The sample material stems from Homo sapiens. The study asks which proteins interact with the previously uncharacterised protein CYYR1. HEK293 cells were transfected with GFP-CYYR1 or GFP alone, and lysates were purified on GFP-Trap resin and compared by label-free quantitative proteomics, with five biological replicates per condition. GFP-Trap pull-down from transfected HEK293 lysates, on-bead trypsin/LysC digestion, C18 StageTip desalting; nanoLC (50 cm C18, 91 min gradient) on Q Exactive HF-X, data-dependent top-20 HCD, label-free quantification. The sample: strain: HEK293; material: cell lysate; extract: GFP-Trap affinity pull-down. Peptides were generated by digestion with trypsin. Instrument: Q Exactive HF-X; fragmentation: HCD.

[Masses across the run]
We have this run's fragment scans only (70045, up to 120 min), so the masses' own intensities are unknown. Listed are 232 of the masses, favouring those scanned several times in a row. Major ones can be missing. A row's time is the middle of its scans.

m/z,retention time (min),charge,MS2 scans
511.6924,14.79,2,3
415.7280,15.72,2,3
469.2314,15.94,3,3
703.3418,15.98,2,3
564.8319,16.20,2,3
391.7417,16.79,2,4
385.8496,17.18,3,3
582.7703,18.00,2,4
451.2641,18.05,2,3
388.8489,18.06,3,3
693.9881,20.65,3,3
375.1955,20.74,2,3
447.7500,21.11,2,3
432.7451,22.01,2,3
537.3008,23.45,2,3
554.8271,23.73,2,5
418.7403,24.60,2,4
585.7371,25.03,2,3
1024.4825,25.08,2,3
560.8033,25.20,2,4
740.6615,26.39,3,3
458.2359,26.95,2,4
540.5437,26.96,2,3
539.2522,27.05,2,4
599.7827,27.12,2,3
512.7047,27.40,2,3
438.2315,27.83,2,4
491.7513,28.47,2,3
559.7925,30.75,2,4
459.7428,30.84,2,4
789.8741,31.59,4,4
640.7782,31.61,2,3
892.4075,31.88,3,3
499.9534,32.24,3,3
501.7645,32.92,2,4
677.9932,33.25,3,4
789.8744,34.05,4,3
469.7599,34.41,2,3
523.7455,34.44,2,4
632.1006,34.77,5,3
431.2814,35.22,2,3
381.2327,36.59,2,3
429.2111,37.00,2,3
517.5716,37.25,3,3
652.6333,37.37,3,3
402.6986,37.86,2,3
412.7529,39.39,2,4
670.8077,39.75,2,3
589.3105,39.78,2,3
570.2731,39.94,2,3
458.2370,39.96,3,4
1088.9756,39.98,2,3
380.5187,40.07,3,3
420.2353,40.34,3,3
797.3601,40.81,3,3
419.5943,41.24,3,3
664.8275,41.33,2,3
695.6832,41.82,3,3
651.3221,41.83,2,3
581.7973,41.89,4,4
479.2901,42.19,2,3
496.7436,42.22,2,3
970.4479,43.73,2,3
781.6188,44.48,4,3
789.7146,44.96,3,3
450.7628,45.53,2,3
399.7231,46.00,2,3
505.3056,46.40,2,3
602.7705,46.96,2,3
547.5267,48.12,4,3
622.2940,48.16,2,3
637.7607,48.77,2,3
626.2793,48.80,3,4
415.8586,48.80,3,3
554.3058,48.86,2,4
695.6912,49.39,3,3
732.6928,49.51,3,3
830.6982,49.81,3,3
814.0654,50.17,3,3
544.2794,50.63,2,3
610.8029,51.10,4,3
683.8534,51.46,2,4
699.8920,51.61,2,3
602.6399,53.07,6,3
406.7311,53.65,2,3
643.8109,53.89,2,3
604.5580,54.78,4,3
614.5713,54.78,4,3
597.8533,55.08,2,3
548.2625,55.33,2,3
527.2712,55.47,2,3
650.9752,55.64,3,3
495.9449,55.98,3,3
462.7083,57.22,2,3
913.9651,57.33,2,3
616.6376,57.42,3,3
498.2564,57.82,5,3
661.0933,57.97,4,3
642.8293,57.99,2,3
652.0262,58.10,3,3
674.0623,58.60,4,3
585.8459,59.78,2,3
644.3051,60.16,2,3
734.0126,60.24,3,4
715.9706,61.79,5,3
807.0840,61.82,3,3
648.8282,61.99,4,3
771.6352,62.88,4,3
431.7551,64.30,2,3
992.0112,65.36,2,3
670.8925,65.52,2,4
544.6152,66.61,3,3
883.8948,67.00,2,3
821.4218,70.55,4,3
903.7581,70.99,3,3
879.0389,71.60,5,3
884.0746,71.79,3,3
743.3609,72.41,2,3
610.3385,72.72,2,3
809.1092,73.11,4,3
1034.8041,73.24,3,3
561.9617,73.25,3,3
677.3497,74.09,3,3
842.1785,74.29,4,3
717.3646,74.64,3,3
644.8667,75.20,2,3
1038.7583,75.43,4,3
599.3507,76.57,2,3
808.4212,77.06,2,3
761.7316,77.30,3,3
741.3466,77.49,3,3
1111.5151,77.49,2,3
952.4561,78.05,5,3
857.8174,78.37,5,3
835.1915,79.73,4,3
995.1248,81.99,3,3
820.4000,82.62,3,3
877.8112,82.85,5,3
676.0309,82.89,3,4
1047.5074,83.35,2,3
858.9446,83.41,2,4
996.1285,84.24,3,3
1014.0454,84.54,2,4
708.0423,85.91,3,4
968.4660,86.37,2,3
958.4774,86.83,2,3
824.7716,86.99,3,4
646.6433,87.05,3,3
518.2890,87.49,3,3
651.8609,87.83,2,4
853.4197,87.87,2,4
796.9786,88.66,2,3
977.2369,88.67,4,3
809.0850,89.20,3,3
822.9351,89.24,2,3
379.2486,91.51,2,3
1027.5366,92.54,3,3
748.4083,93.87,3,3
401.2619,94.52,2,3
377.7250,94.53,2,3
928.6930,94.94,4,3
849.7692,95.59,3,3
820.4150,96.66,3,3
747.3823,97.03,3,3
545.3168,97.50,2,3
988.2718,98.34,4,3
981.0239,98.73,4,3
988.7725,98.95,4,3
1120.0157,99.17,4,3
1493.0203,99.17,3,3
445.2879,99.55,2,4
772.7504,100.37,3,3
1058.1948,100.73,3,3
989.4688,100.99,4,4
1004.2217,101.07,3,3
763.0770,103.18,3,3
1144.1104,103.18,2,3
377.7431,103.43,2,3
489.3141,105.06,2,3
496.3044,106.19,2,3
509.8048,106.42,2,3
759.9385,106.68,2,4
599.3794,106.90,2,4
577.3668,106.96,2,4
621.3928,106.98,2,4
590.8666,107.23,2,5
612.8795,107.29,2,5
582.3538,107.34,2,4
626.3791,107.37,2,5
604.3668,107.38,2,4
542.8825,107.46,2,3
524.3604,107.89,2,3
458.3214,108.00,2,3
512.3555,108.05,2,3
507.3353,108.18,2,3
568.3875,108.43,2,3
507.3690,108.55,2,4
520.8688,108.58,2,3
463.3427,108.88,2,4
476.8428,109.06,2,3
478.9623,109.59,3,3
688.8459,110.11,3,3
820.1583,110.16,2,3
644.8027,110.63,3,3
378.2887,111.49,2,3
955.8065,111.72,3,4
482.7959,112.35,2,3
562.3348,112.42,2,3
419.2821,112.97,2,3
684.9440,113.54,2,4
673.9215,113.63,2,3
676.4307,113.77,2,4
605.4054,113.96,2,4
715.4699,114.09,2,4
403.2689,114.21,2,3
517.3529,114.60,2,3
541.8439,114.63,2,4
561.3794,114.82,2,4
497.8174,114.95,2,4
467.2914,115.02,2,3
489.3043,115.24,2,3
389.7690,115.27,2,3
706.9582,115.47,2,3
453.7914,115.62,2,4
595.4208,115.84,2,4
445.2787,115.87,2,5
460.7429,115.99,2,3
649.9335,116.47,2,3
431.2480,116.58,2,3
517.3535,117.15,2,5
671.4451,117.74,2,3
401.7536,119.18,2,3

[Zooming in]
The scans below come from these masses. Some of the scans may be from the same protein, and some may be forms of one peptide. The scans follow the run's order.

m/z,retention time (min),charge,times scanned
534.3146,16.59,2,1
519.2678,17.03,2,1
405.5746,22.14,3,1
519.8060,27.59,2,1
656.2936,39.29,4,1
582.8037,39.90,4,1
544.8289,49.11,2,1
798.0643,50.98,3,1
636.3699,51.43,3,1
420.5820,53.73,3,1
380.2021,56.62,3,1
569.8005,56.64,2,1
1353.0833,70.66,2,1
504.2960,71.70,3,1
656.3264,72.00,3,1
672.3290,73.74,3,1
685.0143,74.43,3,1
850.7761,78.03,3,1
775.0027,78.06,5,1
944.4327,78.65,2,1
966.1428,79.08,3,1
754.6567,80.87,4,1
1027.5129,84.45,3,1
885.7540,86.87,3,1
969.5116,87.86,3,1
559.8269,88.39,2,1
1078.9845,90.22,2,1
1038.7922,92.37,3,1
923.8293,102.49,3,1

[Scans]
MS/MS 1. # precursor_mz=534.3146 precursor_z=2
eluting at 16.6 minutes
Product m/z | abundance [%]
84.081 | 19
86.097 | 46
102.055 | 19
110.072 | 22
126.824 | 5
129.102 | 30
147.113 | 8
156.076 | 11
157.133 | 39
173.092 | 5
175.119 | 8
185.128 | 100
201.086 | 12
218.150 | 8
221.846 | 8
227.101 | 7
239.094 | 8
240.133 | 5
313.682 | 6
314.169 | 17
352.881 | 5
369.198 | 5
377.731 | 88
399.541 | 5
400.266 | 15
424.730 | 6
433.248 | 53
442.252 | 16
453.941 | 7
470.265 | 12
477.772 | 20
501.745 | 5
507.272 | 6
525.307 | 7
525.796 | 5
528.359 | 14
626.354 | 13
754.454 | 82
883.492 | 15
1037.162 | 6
Proposed peptide: LAEPEKPRK
Estimated confidence: very high, 99%
Assigned peaks:
84.081: imm. K-NH3
86.097: imm. L/I
102.055: imm. E
129.102: y1-H2O+
147.113: y1+
157.133: a2+
173.092: AE-CO internal
185.128: b2+
201.086: AE internal
227.101: EP internal
314.169: b3+
377.731: y6++
400.266: y3+
433.248: y7-H2O++
442.252: y7++
477.772: y8++
525.307: precursor-H2O++
525.796: precursor-NH3++
528.359: y4+
754.454: y6+
883.492: y7+

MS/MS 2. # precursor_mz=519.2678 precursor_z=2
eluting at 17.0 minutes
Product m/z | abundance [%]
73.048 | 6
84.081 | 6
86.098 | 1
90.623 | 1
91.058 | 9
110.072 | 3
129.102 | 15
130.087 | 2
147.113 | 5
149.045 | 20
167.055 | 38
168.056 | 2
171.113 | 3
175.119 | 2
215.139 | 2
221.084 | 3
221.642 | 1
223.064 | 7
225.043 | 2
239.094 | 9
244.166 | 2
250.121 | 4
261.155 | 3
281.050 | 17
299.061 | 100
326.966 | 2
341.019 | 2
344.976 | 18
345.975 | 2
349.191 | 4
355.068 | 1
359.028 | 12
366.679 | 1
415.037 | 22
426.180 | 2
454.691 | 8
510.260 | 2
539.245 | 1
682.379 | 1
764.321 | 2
Proposed peptide: ELKQYDNK
Estimated confidence: high, 90%
Assigned peaks:
84.081: imm. K-NH3
86.098: imm. L/I
129.102: y1-H2O+
130.087: y1-NH3+
147.113: y1+
215.139: a2+
261.155: y2+
510.260: precursor-H2O++
539.245: y4+

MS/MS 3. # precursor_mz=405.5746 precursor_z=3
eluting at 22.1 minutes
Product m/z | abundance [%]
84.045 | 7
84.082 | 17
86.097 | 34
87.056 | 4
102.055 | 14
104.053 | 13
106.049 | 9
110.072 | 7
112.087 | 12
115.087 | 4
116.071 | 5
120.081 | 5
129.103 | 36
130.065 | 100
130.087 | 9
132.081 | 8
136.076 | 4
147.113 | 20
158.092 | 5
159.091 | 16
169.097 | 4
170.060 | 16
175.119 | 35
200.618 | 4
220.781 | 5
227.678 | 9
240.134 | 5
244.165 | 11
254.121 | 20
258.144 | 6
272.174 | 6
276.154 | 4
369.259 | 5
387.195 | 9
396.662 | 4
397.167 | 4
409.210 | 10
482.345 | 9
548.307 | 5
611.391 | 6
Proposed peptide: IRVLEAEKEK
Estimated confidence: very high, 99%
Assigned peaks:
84.045: imm. E-H2O
84.082: imm. K-NH3
86.097: imm. L/I
102.055: imm. E
112.087: imm. R-NH3
129.103: y1-H2O+
130.087: y1-NH3+
147.113: y1+
258.144: y2-H2O+
276.154: y2+
369.259: b3+
482.345: b4+
611.391: b5+

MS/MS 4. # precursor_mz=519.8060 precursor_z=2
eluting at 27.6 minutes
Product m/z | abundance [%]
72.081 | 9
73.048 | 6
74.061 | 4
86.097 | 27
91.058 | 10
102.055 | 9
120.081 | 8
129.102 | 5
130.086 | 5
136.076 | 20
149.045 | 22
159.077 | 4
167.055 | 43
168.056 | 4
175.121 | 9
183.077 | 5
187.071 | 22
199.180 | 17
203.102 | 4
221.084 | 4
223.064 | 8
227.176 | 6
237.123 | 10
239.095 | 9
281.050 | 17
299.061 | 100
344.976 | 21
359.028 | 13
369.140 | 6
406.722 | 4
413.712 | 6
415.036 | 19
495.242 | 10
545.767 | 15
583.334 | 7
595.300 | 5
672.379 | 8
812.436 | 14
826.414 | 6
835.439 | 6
Proposed peptide: LITQSALHR
Estimated confidence: high, 90%
Assigned peaks:
74.061: imm. T
86.097: imm. L/I
175.121: y1+
199.180: a2+
227.176: b2+
406.722: y7++
583.334: y5+
812.436: y7+

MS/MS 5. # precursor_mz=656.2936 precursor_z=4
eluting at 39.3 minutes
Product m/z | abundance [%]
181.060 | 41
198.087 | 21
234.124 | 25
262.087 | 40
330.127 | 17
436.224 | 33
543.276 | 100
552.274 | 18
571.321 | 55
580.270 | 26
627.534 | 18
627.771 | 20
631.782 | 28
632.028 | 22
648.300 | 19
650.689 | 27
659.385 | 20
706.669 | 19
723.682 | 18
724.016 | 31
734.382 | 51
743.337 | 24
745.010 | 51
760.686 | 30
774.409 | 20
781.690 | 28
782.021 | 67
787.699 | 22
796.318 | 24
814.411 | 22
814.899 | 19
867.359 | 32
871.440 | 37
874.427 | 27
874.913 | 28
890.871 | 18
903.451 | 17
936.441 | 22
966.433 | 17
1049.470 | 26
Proposed peptide: SQLSLTEEDDSGINDEDDVENLGK
Estimated confidence: low, 60%
Not ruled out: none of these (low, 40%)
Assigned peaks:
198.087: b2-H2O+
543.276: y5-NH3+
659.385: y6+
774.409: y7+

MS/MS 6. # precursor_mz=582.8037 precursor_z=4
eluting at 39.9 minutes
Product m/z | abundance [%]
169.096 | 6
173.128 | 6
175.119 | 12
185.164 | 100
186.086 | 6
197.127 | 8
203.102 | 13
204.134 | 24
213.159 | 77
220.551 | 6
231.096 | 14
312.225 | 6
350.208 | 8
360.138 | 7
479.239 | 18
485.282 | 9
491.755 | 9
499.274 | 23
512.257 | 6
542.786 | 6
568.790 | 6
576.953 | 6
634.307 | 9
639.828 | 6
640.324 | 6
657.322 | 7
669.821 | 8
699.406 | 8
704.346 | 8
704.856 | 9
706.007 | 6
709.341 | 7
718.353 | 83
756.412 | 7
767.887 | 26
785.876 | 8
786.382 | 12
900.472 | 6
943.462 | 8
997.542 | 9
Proposed peptide: VITEEMNGKEISPGSGPGEIRK
Estimated confidence: high, 90%
Assigned peaks:
185.164: a2+
203.102: TE-CO internal
213.159: b2+
231.096: TE internal
350.208: y6++
360.138: TEE internal
499.274: y10++
542.786: y11++
657.322: b12-H2O++
699.406: y6+
706.007: y20+++
756.412: y15++
900.472: y9+
943.462: y18++
997.542: y10+

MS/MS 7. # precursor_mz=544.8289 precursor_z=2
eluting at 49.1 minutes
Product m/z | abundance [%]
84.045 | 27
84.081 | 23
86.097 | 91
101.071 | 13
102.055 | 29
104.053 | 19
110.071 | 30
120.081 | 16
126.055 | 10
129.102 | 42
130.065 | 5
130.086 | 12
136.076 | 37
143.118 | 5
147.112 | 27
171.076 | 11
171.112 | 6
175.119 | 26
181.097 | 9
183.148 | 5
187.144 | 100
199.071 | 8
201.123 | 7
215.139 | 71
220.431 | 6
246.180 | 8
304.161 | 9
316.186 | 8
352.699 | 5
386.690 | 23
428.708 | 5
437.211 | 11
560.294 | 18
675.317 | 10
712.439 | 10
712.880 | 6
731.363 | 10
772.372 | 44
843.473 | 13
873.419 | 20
Proposed peptide: REILSLMVK
Estimated confidence: high, 90%
Assigned peaks:
84.045: imm. E-H2O
84.081: imm. K-NH3
86.097: imm. L/I
102.055: imm. E
104.053: imm. M
129.102: y1-H2O+
130.086: y1-NH3+
147.112: y1+
246.180: y2+
712.439: b6+
843.473: b7+

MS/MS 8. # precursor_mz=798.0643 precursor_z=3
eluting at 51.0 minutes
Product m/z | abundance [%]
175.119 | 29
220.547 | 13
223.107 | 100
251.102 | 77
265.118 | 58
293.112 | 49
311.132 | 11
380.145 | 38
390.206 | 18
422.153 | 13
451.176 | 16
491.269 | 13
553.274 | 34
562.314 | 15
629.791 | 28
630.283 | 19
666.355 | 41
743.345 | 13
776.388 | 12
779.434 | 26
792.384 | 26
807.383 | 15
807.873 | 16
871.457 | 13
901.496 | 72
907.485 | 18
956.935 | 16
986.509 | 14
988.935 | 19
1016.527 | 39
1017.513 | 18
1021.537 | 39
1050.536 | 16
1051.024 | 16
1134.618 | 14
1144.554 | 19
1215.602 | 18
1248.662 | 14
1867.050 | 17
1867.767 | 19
Proposed peptide: YEETQKEVHNLNQLLYSQR
Estimated confidence: very high, 99%
Assigned peaks:
175.119: y1+
223.107: YS-CO internal
251.102: YS internal
265.118: a2+
293.112: b2+
390.206: y3+
422.153: b3+
553.274: y4+
629.791: b10++
666.355: y5+
743.345: b12++
779.434: y6+
792.384: precursor-NH3+++
807.383: b13++
871.457: y14++
907.485: y7+
1021.537: y8+
1050.536: y17++
1134.618: y9+
1248.662: y10+

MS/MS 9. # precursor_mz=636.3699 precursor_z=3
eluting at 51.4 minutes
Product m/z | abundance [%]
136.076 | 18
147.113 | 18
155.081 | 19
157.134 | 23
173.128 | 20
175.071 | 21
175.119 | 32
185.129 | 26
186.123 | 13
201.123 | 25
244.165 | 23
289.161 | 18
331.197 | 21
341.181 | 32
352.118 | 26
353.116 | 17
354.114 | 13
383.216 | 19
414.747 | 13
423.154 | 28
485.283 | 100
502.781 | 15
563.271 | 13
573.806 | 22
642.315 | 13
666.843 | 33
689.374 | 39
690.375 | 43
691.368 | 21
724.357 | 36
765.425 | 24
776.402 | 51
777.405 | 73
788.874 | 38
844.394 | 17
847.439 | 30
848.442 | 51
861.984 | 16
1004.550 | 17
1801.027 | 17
Proposed peptide: LAALKRPDDVPLSLSPSK
Estimated confidence: low, 60%
Not ruled out: none of these (low, 40%)
Assigned peaks:
147.113: y1+
157.134: a2+
185.129: b2+
331.197: y3+
414.747: y8++
861.984: y16++

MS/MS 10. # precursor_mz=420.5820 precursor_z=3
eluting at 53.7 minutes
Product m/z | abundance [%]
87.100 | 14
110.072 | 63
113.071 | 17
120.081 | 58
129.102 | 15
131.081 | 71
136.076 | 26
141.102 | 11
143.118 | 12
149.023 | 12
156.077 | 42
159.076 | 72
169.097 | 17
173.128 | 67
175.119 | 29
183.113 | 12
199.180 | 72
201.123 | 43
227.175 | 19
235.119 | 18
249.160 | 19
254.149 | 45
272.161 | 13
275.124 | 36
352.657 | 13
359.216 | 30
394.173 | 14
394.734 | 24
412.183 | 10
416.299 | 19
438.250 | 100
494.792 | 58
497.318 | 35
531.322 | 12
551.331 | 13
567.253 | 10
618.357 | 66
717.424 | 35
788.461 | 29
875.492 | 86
Proposed peptide: ASLISAVSDKLR
Estimated confidence: very high, 99%
Assigned peaks:
131.081: a2+
159.076: b2+
173.128: SL-CO internal
175.119: y1+
183.113: SL-H2O internal
199.180: LI-CO internal
201.123: SL internal
227.175: LI internal
254.149: b3-H2O+
272.161: b3+
359.216: y6++
394.734: y7++
416.299: y3+
438.250: y8++
494.792: y9++
531.322: y4+
551.331: y10++
618.357: y5+
717.424: y6+
788.461: y7+
875.492: y8+

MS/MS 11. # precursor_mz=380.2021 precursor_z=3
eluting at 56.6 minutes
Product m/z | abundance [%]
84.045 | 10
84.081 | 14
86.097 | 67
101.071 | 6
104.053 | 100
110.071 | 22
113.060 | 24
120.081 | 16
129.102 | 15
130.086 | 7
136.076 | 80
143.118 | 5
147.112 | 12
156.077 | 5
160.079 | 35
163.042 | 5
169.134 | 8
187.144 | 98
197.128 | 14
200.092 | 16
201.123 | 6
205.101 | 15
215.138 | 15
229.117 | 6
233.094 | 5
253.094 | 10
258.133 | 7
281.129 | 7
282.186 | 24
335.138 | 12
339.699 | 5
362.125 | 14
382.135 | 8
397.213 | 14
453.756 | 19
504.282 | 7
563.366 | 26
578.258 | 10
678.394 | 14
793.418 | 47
Proposed peptide: MTLDDFRIK
Estimated confidence: very high, 99%
Assigned peaks:
84.081: imm. K-NH3
86.097: imm. L/I
104.053: imm. M
120.081: imm. F
129.102: y1-H2O+
130.086: y1-NH3+
147.112: y1+
187.144: TL-CO internal
197.128: TL-H2O internal
201.123: LD-CO internal
205.101: a2+
215.138: TL internal
229.117: LD internal
233.094: b2+
282.186: y4++
339.699: y5++
397.213: y6++
453.756: y7++
504.282: y8++
563.366: y4+
678.394: y5+
793.418: y6+

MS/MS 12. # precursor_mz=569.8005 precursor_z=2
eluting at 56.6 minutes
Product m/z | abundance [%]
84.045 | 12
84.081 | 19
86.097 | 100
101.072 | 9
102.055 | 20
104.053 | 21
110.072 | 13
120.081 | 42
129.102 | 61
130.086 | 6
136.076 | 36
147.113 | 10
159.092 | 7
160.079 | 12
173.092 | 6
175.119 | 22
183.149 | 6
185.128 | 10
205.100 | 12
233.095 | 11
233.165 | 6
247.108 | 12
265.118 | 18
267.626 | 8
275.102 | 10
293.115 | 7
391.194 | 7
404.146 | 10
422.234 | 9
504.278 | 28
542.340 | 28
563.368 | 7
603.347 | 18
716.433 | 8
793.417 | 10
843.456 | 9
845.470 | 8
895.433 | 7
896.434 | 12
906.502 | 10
Same neutral mass as scan 11, at another charge and at about the same time. Shared peaks include that scan's b2+, y1+, y4+, y6+ and y8++.
Proposed peptide: MTLDDFRIK
Estimated confidence: very high, 99%
Assigned peaks:
84.081: imm. K-NH3
86.097: imm. L/I
104.053: imm. M
120.081: imm. F
129.102: y1-H2O+
130.086: y1-NH3+
147.113: y1+
205.100: a2+
233.095: b2+
504.278: y8++
563.368: y4+
793.417: y6+
906.502: y7+

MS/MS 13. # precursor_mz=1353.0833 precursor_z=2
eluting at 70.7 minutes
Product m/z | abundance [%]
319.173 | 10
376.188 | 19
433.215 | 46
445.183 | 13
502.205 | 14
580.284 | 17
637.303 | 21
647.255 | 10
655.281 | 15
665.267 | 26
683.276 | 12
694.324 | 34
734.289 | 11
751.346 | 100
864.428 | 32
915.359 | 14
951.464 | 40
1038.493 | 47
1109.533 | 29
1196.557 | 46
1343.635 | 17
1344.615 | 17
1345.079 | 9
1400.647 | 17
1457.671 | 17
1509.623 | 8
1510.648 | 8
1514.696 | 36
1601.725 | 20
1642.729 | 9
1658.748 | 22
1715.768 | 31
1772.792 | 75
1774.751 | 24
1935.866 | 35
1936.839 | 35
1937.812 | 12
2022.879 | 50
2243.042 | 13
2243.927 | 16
Proposed peptide: GGGGSFGYSYGGGSGGGFSASSLGGGFGGGSR
Estimated confidence: very high, 99%
Assigned peaks:
319.173: y3+
376.188: y4+
433.215: y5+
445.183: b6-H2O+
502.205: b7-H2O+
580.284: y6+
637.303: y7+
655.281: a8+
665.267: b8-H2O+
683.276: b8+
694.324: y8+
751.346: y9+
864.428: y10+
915.359: b10-H2O+
951.464: y11+
1038.493: y12+
1109.533: y13+
1196.557: y14+
1343.635: y15+
1400.647: y16+
1457.671: y17+
1514.696: y18+
1601.725: y19+
1658.748: y20+
1715.768: y21+
1772.792: y22+
1935.866: y23+
2022.879: y24+

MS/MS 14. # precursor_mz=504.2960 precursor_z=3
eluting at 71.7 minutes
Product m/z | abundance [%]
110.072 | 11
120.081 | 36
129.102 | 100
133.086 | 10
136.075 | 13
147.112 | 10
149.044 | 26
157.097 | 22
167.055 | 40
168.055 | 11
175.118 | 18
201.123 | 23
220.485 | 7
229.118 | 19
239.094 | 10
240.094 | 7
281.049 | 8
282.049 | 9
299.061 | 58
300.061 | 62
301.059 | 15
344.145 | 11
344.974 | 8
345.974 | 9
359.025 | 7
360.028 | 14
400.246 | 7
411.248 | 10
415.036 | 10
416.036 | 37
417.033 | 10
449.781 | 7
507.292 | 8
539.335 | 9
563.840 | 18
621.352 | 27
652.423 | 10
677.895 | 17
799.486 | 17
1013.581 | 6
Proposed peptide: GVIDLDVFLKHVR
Estimated confidence: very high, 99%
Assigned peaks:
110.072: imm. H
120.081: imm. F
129.102: a2+
157.097: b2+
175.118: y1+
201.123: ID-CO internal
229.118: ID internal
344.145: DLD internal
400.246: y6++
411.248: y3+
449.781: y7++
507.292: y8++
539.335: y4+
563.840: y9++
621.352: y10++
652.423: y5+
677.895: y11++
799.486: y6+
1013.581: y8+

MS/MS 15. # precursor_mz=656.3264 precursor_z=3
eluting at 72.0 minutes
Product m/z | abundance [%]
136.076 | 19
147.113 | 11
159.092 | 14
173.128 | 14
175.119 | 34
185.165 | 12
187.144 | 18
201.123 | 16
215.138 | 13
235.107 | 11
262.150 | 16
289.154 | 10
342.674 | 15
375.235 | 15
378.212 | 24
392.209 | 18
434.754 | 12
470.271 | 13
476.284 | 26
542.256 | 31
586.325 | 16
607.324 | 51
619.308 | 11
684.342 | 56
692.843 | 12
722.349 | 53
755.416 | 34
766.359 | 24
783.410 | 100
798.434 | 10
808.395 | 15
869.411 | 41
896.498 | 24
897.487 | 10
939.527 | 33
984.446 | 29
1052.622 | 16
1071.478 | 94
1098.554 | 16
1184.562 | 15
Proposed peptide: GGGDRLQVISDFDMTLSR
Estimated confidence: very high, 99%
Assigned peaks:
173.128: IS-CO internal
175.119: y1+
187.144: TL-CO internal
201.123: IS internal
215.138: TL internal
262.150: y2+
342.674: b7++
375.235: y3+
392.209: b8++
476.284: y4+
607.324: y5+
684.342: b7+
722.349: y6+
755.416: a8+
783.410: b8+
869.411: y7+
896.498: b9+
984.446: y8+
1071.478: y9+
1098.554: b11+
1184.562: y10+

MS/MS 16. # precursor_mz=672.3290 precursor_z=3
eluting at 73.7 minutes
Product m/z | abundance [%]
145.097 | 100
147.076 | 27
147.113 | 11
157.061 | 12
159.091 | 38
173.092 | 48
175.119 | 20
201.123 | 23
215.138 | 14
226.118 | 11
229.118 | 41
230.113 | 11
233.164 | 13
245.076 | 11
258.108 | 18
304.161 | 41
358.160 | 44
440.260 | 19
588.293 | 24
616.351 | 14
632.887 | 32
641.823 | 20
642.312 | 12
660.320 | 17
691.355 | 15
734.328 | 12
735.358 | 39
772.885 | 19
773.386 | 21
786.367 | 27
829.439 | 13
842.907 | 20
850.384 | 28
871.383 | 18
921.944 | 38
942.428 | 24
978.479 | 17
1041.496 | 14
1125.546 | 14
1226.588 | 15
Proposed peptide: TAGTICLETFKDFPQMGR
Estimated confidence: very high, 99%
Assigned peaks:
145.097: a2+
173.092: b2+
175.119: y1+
215.138: TI internal
226.118: PQ internal
230.113: b3+
588.293: y5+
735.358: y6+
786.367: y13++
842.907: y14++
850.384: y7+
921.944: y16++
978.479: y8+
1125.546: y9+
1226.588: y10+

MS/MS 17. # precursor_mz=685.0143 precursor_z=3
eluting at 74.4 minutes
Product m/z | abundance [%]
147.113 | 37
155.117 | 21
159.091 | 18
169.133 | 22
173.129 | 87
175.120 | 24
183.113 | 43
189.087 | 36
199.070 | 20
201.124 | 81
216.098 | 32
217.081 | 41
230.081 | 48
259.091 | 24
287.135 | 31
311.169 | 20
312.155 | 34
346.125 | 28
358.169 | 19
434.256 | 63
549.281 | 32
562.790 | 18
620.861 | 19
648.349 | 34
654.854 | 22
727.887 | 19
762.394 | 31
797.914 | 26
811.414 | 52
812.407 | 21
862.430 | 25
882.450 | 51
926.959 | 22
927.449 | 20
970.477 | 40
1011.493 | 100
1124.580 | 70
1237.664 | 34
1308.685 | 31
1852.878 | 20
Proposed peptide: LSEEASQALIEAYVDMRK
Estimated confidence: very high, 99%
Assigned peaks:
147.113: y1+
173.129: a2+
183.113: b2-H2O+
189.087: SE-CO internal
199.070: SE-H2O internal
201.124: b2+
216.098: SQ internal
217.081: SE internal
259.091: EE internal
287.135: ASQ internal
312.155: b3-H2O+
346.125: SEE internal
358.169: ASQA internal
434.256: y3+
549.281: y4+
562.790: y9++
648.349: y5+
654.854: y11++
762.394: y13++
797.914: y14++
811.414: y6+
862.430: y15++
882.450: y7+
926.959: y16++
970.477: y17++
1011.493: y8+
1124.580: y9+
1237.664: y10+
1308.685: y11+

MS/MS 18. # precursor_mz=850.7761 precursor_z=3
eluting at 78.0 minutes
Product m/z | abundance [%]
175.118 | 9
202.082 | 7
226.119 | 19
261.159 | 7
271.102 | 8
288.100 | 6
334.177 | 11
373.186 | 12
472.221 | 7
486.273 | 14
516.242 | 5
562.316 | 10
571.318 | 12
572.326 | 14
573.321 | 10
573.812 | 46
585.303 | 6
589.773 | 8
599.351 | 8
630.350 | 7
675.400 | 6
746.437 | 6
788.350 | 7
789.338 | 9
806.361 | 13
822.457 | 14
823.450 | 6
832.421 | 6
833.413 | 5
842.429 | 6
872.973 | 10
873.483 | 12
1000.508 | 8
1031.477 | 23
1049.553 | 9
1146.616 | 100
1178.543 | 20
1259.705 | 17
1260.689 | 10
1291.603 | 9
Proposed peptide: LGYAGNTEPQFIIPSCIAIKESAK
Estimated confidence: high, 90%
Assigned peaks:
226.119: PQ internal
261.159: FI internal
288.100: PSC internal
334.177: b3+
373.186: PQF internal
472.221: PSCIA internal
562.316: y5+
573.812: y11++
585.303: PSCIAI internal
599.351: PQFII internal
630.350: y12++
675.400: y6+
746.437: y7+
788.350: b8-H2O+
789.338: b8-NH3+
806.361: b8+
872.973: y16++
873.483: y16++ M+1
1031.477: b10+
1049.553: y10+
1146.616: y11+
1178.543: b11+
1259.705: y12+

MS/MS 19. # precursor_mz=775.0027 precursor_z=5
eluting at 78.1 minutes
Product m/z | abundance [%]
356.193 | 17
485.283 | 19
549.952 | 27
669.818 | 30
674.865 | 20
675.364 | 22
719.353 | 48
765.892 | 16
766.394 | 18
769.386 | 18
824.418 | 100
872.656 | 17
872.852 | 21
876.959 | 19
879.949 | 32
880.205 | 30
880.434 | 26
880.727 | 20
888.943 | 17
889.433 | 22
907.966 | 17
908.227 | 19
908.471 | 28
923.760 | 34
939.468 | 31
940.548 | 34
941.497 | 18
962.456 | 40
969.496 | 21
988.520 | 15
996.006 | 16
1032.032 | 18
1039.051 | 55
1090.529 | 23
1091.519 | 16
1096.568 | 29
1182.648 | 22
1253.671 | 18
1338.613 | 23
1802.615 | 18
Proposed peptide: NQITQLESLKQLHEFAITEPLVTFQGETENREK
Estimated confidence: high, 90%
Assigned peaks:
356.193: b3+
549.952: y14+++
669.818: y11++
719.353: y12++
824.418: y14++
880.434: y15-NH3++
888.943: y15++
939.468: y16++
962.456: y8+
996.006: y17++
1039.051: b18-H2O++
1338.613: y11+

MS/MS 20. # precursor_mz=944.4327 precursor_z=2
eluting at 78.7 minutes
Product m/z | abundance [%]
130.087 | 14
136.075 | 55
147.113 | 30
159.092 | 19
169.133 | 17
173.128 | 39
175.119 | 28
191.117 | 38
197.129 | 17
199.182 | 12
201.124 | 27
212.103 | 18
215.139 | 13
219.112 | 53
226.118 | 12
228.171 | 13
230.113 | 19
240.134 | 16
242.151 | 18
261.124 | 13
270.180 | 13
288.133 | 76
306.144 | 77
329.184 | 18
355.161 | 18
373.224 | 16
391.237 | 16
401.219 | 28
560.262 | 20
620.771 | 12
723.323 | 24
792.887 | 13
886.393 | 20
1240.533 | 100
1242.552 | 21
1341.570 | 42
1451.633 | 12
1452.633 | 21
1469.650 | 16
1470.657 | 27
Proposed peptide: AFSIQTPEQYYFCYK
Estimated confidence: very high, 99%
Assigned peaks:
130.087: y1-NH3+
136.075: imm. Y
147.113: y1+
173.128: SI-CO internal
191.117: a2+
201.124: SI internal
212.103: QT-H2O internal
219.112: b2+
230.113: QT internal
242.151: IQ internal
288.133: b3-H2O+
306.144: b3+
329.184: SIQ internal
355.161: PEQ internal
401.219: b4-H2O+
560.262: y4+
620.771: y9++
723.323: y5+
886.393: y6+
1240.533: y9+
1341.570: y10+
1451.633: y11-H2O+
1452.633: y11-NH3+
1469.650: y11+
1470.657: y11+ M+1

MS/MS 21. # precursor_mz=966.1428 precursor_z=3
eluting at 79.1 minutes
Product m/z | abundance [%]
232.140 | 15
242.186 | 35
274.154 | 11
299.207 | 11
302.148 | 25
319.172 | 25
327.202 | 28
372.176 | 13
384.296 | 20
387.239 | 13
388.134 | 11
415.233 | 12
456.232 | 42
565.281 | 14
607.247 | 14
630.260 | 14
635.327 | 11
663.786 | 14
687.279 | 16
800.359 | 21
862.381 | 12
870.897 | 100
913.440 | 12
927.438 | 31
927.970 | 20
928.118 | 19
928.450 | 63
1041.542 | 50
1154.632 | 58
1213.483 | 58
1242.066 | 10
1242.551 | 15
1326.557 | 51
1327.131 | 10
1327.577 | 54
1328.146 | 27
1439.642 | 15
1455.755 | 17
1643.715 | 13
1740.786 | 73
Proposed peptide: LKGIEEEEILPGFILCDPNNLCHSGR
Estimated confidence: high, 90%
Assigned peaks:
232.140: y2+
242.186: b2+
299.207: b3+
302.148: y3-NH3+
319.172: y3+
372.176: IEE internal
388.134: EEE internal
415.233: LPGF internal
456.232: y4+
928.450: b8+
1041.542: b9+
1154.632: b10+
1328.146: y24++
1455.755: b13+

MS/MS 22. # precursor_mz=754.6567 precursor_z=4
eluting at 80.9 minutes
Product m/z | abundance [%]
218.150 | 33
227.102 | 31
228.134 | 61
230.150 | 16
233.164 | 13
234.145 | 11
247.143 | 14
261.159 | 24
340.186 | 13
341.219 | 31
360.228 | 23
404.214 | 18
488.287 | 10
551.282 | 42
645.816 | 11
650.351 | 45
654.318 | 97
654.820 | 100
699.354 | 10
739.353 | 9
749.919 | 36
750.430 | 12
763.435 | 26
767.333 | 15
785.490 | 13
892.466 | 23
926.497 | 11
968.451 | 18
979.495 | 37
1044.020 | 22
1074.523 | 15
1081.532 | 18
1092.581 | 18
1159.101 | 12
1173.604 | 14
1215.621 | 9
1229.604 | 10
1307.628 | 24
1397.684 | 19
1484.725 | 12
Proposed peptide: NILFVITKPDVYKSPASDTYIVFGEAK
Estimated confidence: very high, 99%
Assigned peaks:
218.150: y2+
228.134: b2+
341.219: b3+
360.228: LFV internal
404.214: y4+
488.287: b4+
551.282: y5+
650.351: y6+
699.354: y13++
763.435: y7+
892.466: y24+++
926.497: y8+
1044.020: y19++
1229.604: y11+
1397.684: y13+
1484.725: y14+

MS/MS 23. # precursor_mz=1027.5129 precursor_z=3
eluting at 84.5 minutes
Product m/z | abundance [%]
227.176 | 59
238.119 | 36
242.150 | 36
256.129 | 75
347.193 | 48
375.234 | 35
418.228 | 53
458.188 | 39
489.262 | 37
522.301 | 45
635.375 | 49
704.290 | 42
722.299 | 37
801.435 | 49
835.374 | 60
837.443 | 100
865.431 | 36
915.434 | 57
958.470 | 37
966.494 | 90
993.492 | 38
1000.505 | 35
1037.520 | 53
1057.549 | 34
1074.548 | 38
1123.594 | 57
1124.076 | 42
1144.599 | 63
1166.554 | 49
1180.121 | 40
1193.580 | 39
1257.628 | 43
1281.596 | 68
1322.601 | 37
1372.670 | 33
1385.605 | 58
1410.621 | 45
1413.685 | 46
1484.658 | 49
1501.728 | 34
Proposed peptide: SPASDTYIVFGEAKIEDLSQQAQLAAAEK
Estimated confidence: high, 90%
Assigned peaks:
238.119: b3-H2O+
256.129: b3+
347.193: y3+
418.228: y4+
458.188: b5+
489.262: y5+
704.290: b7-H2O+
722.299: b7+
801.435: y8+
835.374: b8+
1000.505: y19++
1057.549: y10+
1123.594: y21++
1144.599: y11+
1180.121: y22++
1501.728: y14+

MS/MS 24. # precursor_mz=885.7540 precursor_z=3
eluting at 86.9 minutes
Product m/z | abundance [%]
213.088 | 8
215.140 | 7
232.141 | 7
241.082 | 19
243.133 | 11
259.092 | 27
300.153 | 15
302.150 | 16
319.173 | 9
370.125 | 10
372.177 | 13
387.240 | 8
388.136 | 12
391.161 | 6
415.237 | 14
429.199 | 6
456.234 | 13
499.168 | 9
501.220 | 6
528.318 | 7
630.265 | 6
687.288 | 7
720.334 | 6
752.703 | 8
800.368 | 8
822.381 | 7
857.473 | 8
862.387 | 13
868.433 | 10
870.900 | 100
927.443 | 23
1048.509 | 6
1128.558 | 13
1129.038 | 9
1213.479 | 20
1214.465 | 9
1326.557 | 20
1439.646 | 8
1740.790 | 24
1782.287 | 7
Compared with scan 21, the neutral mass is about 241.17 Da lighter. Recurring here: scan 21's y2+, y3+ and y4+. Shifted by that mass: scan 21's b8+ to 687.288 (b6+ here), b9+ to 800.368 (b7+ here).
Proposed peptide: GIEEEEILPGFILCDPNNLCHSGR
Estimated confidence: high, 90%
Assigned peaks:
232.141: y2+
300.153: b3+
302.150: y3-NH3+
319.173: y3+
429.199: b4+
456.234: y4+
687.288: b6+
800.368: b7+

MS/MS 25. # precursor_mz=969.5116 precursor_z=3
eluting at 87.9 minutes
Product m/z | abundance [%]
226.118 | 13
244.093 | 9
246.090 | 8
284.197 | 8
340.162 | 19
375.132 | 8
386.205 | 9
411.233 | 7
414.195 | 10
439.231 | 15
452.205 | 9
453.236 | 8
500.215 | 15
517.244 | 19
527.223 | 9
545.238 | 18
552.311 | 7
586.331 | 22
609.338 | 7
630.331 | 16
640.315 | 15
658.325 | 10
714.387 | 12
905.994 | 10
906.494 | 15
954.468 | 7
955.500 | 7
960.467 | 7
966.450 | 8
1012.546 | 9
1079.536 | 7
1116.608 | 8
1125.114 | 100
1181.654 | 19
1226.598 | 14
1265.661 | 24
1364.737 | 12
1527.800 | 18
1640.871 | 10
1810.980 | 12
Proposed peptide: MGGEGLLPQNVGLLYVGGYERPFAQIK
Estimated confidence: high, 90%
Assigned peaks:
226.118: PQ internal
244.093: GGE internal
246.090: b3+
284.197: GLL internal
340.162: PQN internal
375.132: b4+
439.231: PQNV internal
517.244: a6+
527.223: b6-H2O+
545.238: b6+
609.338: PQNVGL internal
630.331: a7+
640.315: b7-H2O+
658.325: b7+
905.994: y16++
906.494: y16++ M+1
1012.546: y18++
1079.536: b11-NH3+
1116.608: y20-NH3++
1125.114: y20++
1181.654: y21++
1265.661: y11+
1364.737: y12+
1527.800: y13+
1640.871: y14+
1810.980: y16+

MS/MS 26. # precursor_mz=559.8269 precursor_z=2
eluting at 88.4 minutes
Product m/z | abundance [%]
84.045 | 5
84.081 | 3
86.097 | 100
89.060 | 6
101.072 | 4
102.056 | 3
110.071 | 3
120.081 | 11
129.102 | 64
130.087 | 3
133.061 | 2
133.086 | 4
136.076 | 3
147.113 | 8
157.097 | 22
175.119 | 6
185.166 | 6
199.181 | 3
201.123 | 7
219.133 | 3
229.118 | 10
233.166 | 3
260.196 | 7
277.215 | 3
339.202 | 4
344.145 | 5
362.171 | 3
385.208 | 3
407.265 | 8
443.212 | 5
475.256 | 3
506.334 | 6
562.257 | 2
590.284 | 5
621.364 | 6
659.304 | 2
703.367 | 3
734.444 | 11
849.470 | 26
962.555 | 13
Against scan 14, this peptide measures about 392.23 Da lighter. Recurring here: scan 14's b2+. Shifted by that mass: that scan's y4+ to 147.113 (y1+ here), y5+ to 260.196 (y2+ here), y6+ to 407.265 (y3+ here), y8+ to 621.364 (y5+ here).
Proposed peptide: GVIDLDVFLK
Estimated confidence: very high, 99%
Assigned peaks:
84.081: imm. K-NH3
86.097: imm. L/I
120.081: imm. F
129.102: a2+
130.087: y1-NH3+
147.113: y1+
157.097: b2+
201.123: ID-CO internal
229.118: ID internal
260.196: y2+
344.145: DLD internal
362.171: DVF internal
385.208: b4+
407.265: y3+
443.212: DLDV internal
475.256: LDVF internal
506.334: y4+
621.364: y5+
734.444: y6+
849.470: y7+
962.555: y8+

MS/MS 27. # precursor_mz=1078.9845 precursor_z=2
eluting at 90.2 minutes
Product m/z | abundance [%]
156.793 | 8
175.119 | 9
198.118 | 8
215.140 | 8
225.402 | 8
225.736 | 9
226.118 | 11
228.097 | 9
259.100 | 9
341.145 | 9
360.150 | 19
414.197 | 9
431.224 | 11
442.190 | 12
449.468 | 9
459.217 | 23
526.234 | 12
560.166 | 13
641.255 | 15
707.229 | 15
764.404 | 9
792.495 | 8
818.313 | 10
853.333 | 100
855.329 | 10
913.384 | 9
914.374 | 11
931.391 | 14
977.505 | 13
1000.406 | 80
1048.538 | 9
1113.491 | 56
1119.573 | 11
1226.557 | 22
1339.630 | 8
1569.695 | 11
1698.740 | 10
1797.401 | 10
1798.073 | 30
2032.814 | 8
Proposed peptide: TSGNVEDDLIIFPDDCEFK
Estimated confidence: very high, 99%
Assigned peaks:
228.097: b3-H2O+
259.100: SGN internal
360.150: b4+
431.224: a5+
442.190: b5-NH3+
459.217: b5+
526.234: y4+
560.166: PDDCE internal
641.255: y5+
707.229: PDDCEF internal
818.313: b8+
853.333: y7+
913.384: b9-H2O+
914.374: b9-NH3+
931.391: b9+
1000.406: y8+
1113.491: y9+
1226.557: y10+
1339.630: y11+
1569.695: y13+
1698.740: y14+

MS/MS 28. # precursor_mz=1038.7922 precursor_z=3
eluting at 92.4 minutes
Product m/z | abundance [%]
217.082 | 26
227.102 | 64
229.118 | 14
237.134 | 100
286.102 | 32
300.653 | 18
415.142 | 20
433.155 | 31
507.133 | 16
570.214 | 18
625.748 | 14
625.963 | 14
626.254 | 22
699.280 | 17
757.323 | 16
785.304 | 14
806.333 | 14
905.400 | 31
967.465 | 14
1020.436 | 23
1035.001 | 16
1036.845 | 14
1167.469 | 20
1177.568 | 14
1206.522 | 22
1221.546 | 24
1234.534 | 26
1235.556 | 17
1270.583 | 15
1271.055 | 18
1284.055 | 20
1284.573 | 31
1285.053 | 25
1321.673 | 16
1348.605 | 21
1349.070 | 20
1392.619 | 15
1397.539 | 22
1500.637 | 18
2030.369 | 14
Proposed peptide: HVPNNEDVDM[+15.9949]TELGDLFMHLSGVESSEP
Estimated confidence: high, 90%
Assigned peaks:
217.082: ES internal
227.102: y2-H2O+
229.118: DL internal
237.134: b2+
433.155: ESSE internal
570.214: PNNED internal
625.748: b11-H2O++
626.254: b11-NH3++
699.280: b12++
806.333: b7+
905.400: b8+
1020.436: b9+
1167.469: b10+
1234.534: b22++
1284.055: b23++
1348.605: b24++
1397.539: b12+

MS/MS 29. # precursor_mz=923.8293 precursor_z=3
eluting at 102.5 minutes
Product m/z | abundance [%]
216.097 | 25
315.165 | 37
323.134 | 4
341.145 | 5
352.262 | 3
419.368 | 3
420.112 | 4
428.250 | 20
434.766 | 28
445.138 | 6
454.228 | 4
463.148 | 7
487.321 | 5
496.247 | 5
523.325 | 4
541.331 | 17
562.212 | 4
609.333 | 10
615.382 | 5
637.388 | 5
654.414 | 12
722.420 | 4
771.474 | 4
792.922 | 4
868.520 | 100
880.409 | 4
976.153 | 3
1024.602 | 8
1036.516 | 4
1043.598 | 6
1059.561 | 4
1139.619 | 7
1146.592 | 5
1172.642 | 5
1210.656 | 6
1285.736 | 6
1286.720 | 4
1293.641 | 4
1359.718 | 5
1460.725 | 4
Proposed peptide: TNVILLGDSIGDLTM[+15.9949]ADGVPGVQNILK
Estimated confidence: high, 90%
Assigned peaks:
216.097: b2+
315.165: b3+
428.250: b4+
434.766: y8++
487.321: y4+
496.247: PGVQN internal
523.325: b5-H2O+
541.331: b5+
609.333: PGVQNI internal
615.382: y5+
637.388: b6-NH3+
654.414: b6+
771.474: y7+
868.520: y8+
1024.602: y10+
1139.619: y11+
1210.656: y12+

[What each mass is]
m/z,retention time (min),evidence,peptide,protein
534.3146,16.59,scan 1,LAEPEKPRK,MKRN2
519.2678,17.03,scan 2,ELKQYDNK,RNGTT
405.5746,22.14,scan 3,IRVLEAEKEK,CEP55
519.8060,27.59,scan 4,LITQSALHR,SCNM1
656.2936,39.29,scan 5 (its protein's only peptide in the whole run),SQLSLTEEDDSGINDEDDVENLGK (uncertain),"DRC7, if the peptide is right (rests on one peptide)"
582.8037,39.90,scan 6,VITEEMNGKEISPGSGPGEIRK,EPB41L2
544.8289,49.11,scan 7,REILSLMVK,TRAF6
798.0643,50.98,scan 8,YEETQKEVHNLNQLLYSQR,CEP55
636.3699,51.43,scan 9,LAALKRPDDVPLSLSPSK (uncertain),"LRWD1, if the peptide is right"
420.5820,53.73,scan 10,ASLISAVSDKLR,TSG101
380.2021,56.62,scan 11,MTLDDFRIK,"KRT9 (or a close relative), a contaminant"
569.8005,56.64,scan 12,MTLDDFRIK,"KRT9 (or a close relative), a contaminant"
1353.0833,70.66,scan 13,GGGGSFGYSYGGGSGGGFSASSLGGGFGGGSR,"KRT9 (or a close relative), a contaminant"
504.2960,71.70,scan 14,GVIDLDVFLKHVR,TSG101
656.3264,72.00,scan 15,GGGDRLQVISDFDMTLSR,NT5C3B
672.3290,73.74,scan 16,TAGTICLETFKDFPQMGR,GSPT1 (or a close relative)
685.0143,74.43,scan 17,LSEEASQALIEAYVDMRK,MCM4
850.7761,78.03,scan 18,LGYAGNTEPQFIIPSCIAIKESAK,ACTR3
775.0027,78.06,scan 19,NQITQLESLKQLHEFAITEPLVTFQGETENREK,CEP55
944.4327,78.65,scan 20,AFSIQTPEQYYFCYK,PTPN9
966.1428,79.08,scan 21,LKGIEEEEILPGFILCDPNNLCHSGR,GSPT1
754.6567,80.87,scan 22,NILFVITKPDVYKSPASDTYIVFGEAK,NACA
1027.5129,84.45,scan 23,SPASDTYIVFGEAKIEDLSQQAQLAAAEK,NACA
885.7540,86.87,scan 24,GIEEEEILPGFILCDPNNLCHSGR,GSPT1
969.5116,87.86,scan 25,MGGEGLLPQNVGLLYVGGYERPFAQIK,RNGTT
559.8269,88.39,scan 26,GVIDLDVFLK,TSG101
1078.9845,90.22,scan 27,TSGNVEDDLIIFPDDCEFK,ADRM1
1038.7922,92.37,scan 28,HVPNNEDVDM[+15.9949]TELGDLFMHLSGVESSEP,MKRN2
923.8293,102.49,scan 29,TNVILLGDSIGDLTM[+15.9949]ADGVPGVQNILK,NT5C3B

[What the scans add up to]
- Scans 1 and 28: 2 peptides of E3 ubiquitin-protein ligase makorin-2 (MKRN2, Q9H000). These scans cover residues 354-362 and 389-416 of its 416 residues.
- Scans 2 and 25: 2 peptides of mRNA-capping enzyme (RNGTT, O60942). These scans cover residues 476-502 and 506-513 of its 597 residues.
- Scans 3, 8 and 19: 3 peptides of Centrosomal protein of 55 kDa (CEP55, Q53EZ4). These scans cover residues 63-72, 269-287 and 389-421 of its 464 residues.
- Scans 10, 14 and 26: 3 peptides of Tumor susceptibility gene 101 protein (TSG101, Q99816). These scans cover residues 228-239 and 352-364 of its 390 residues.
- Scans 11, 12 and 13: 2 peptides of Keratin, type I cytoskeletal 9 (KRT9, P35527), a common contaminant. These scans cover residues 64-95 and 234-242 of its 623 residues.
- Scans 15 and 29: 2 peptides of 7-methylguanosine phosphate-specific 5'-nucleotidase (NT5C3B, Q969T7). These scans cover residues 31-48 and 223-249 of its 300 residues.
- Scans 16, 21 and 24: 3 peptides of Eukaryotic peptide chain release factor GTP-binding subunit ERF3A (GSPT1, P15170). These scans cover residues 366-391 and 459-476 of its 499 residues. 1 of the peptides could also come from a close relative.
- Scans 22 and 23: 2 peptides of Nascent polypeptide-associated complex subunit alpha (NACA, Q13765). These scans cover residues 101-142 of its 215 residues.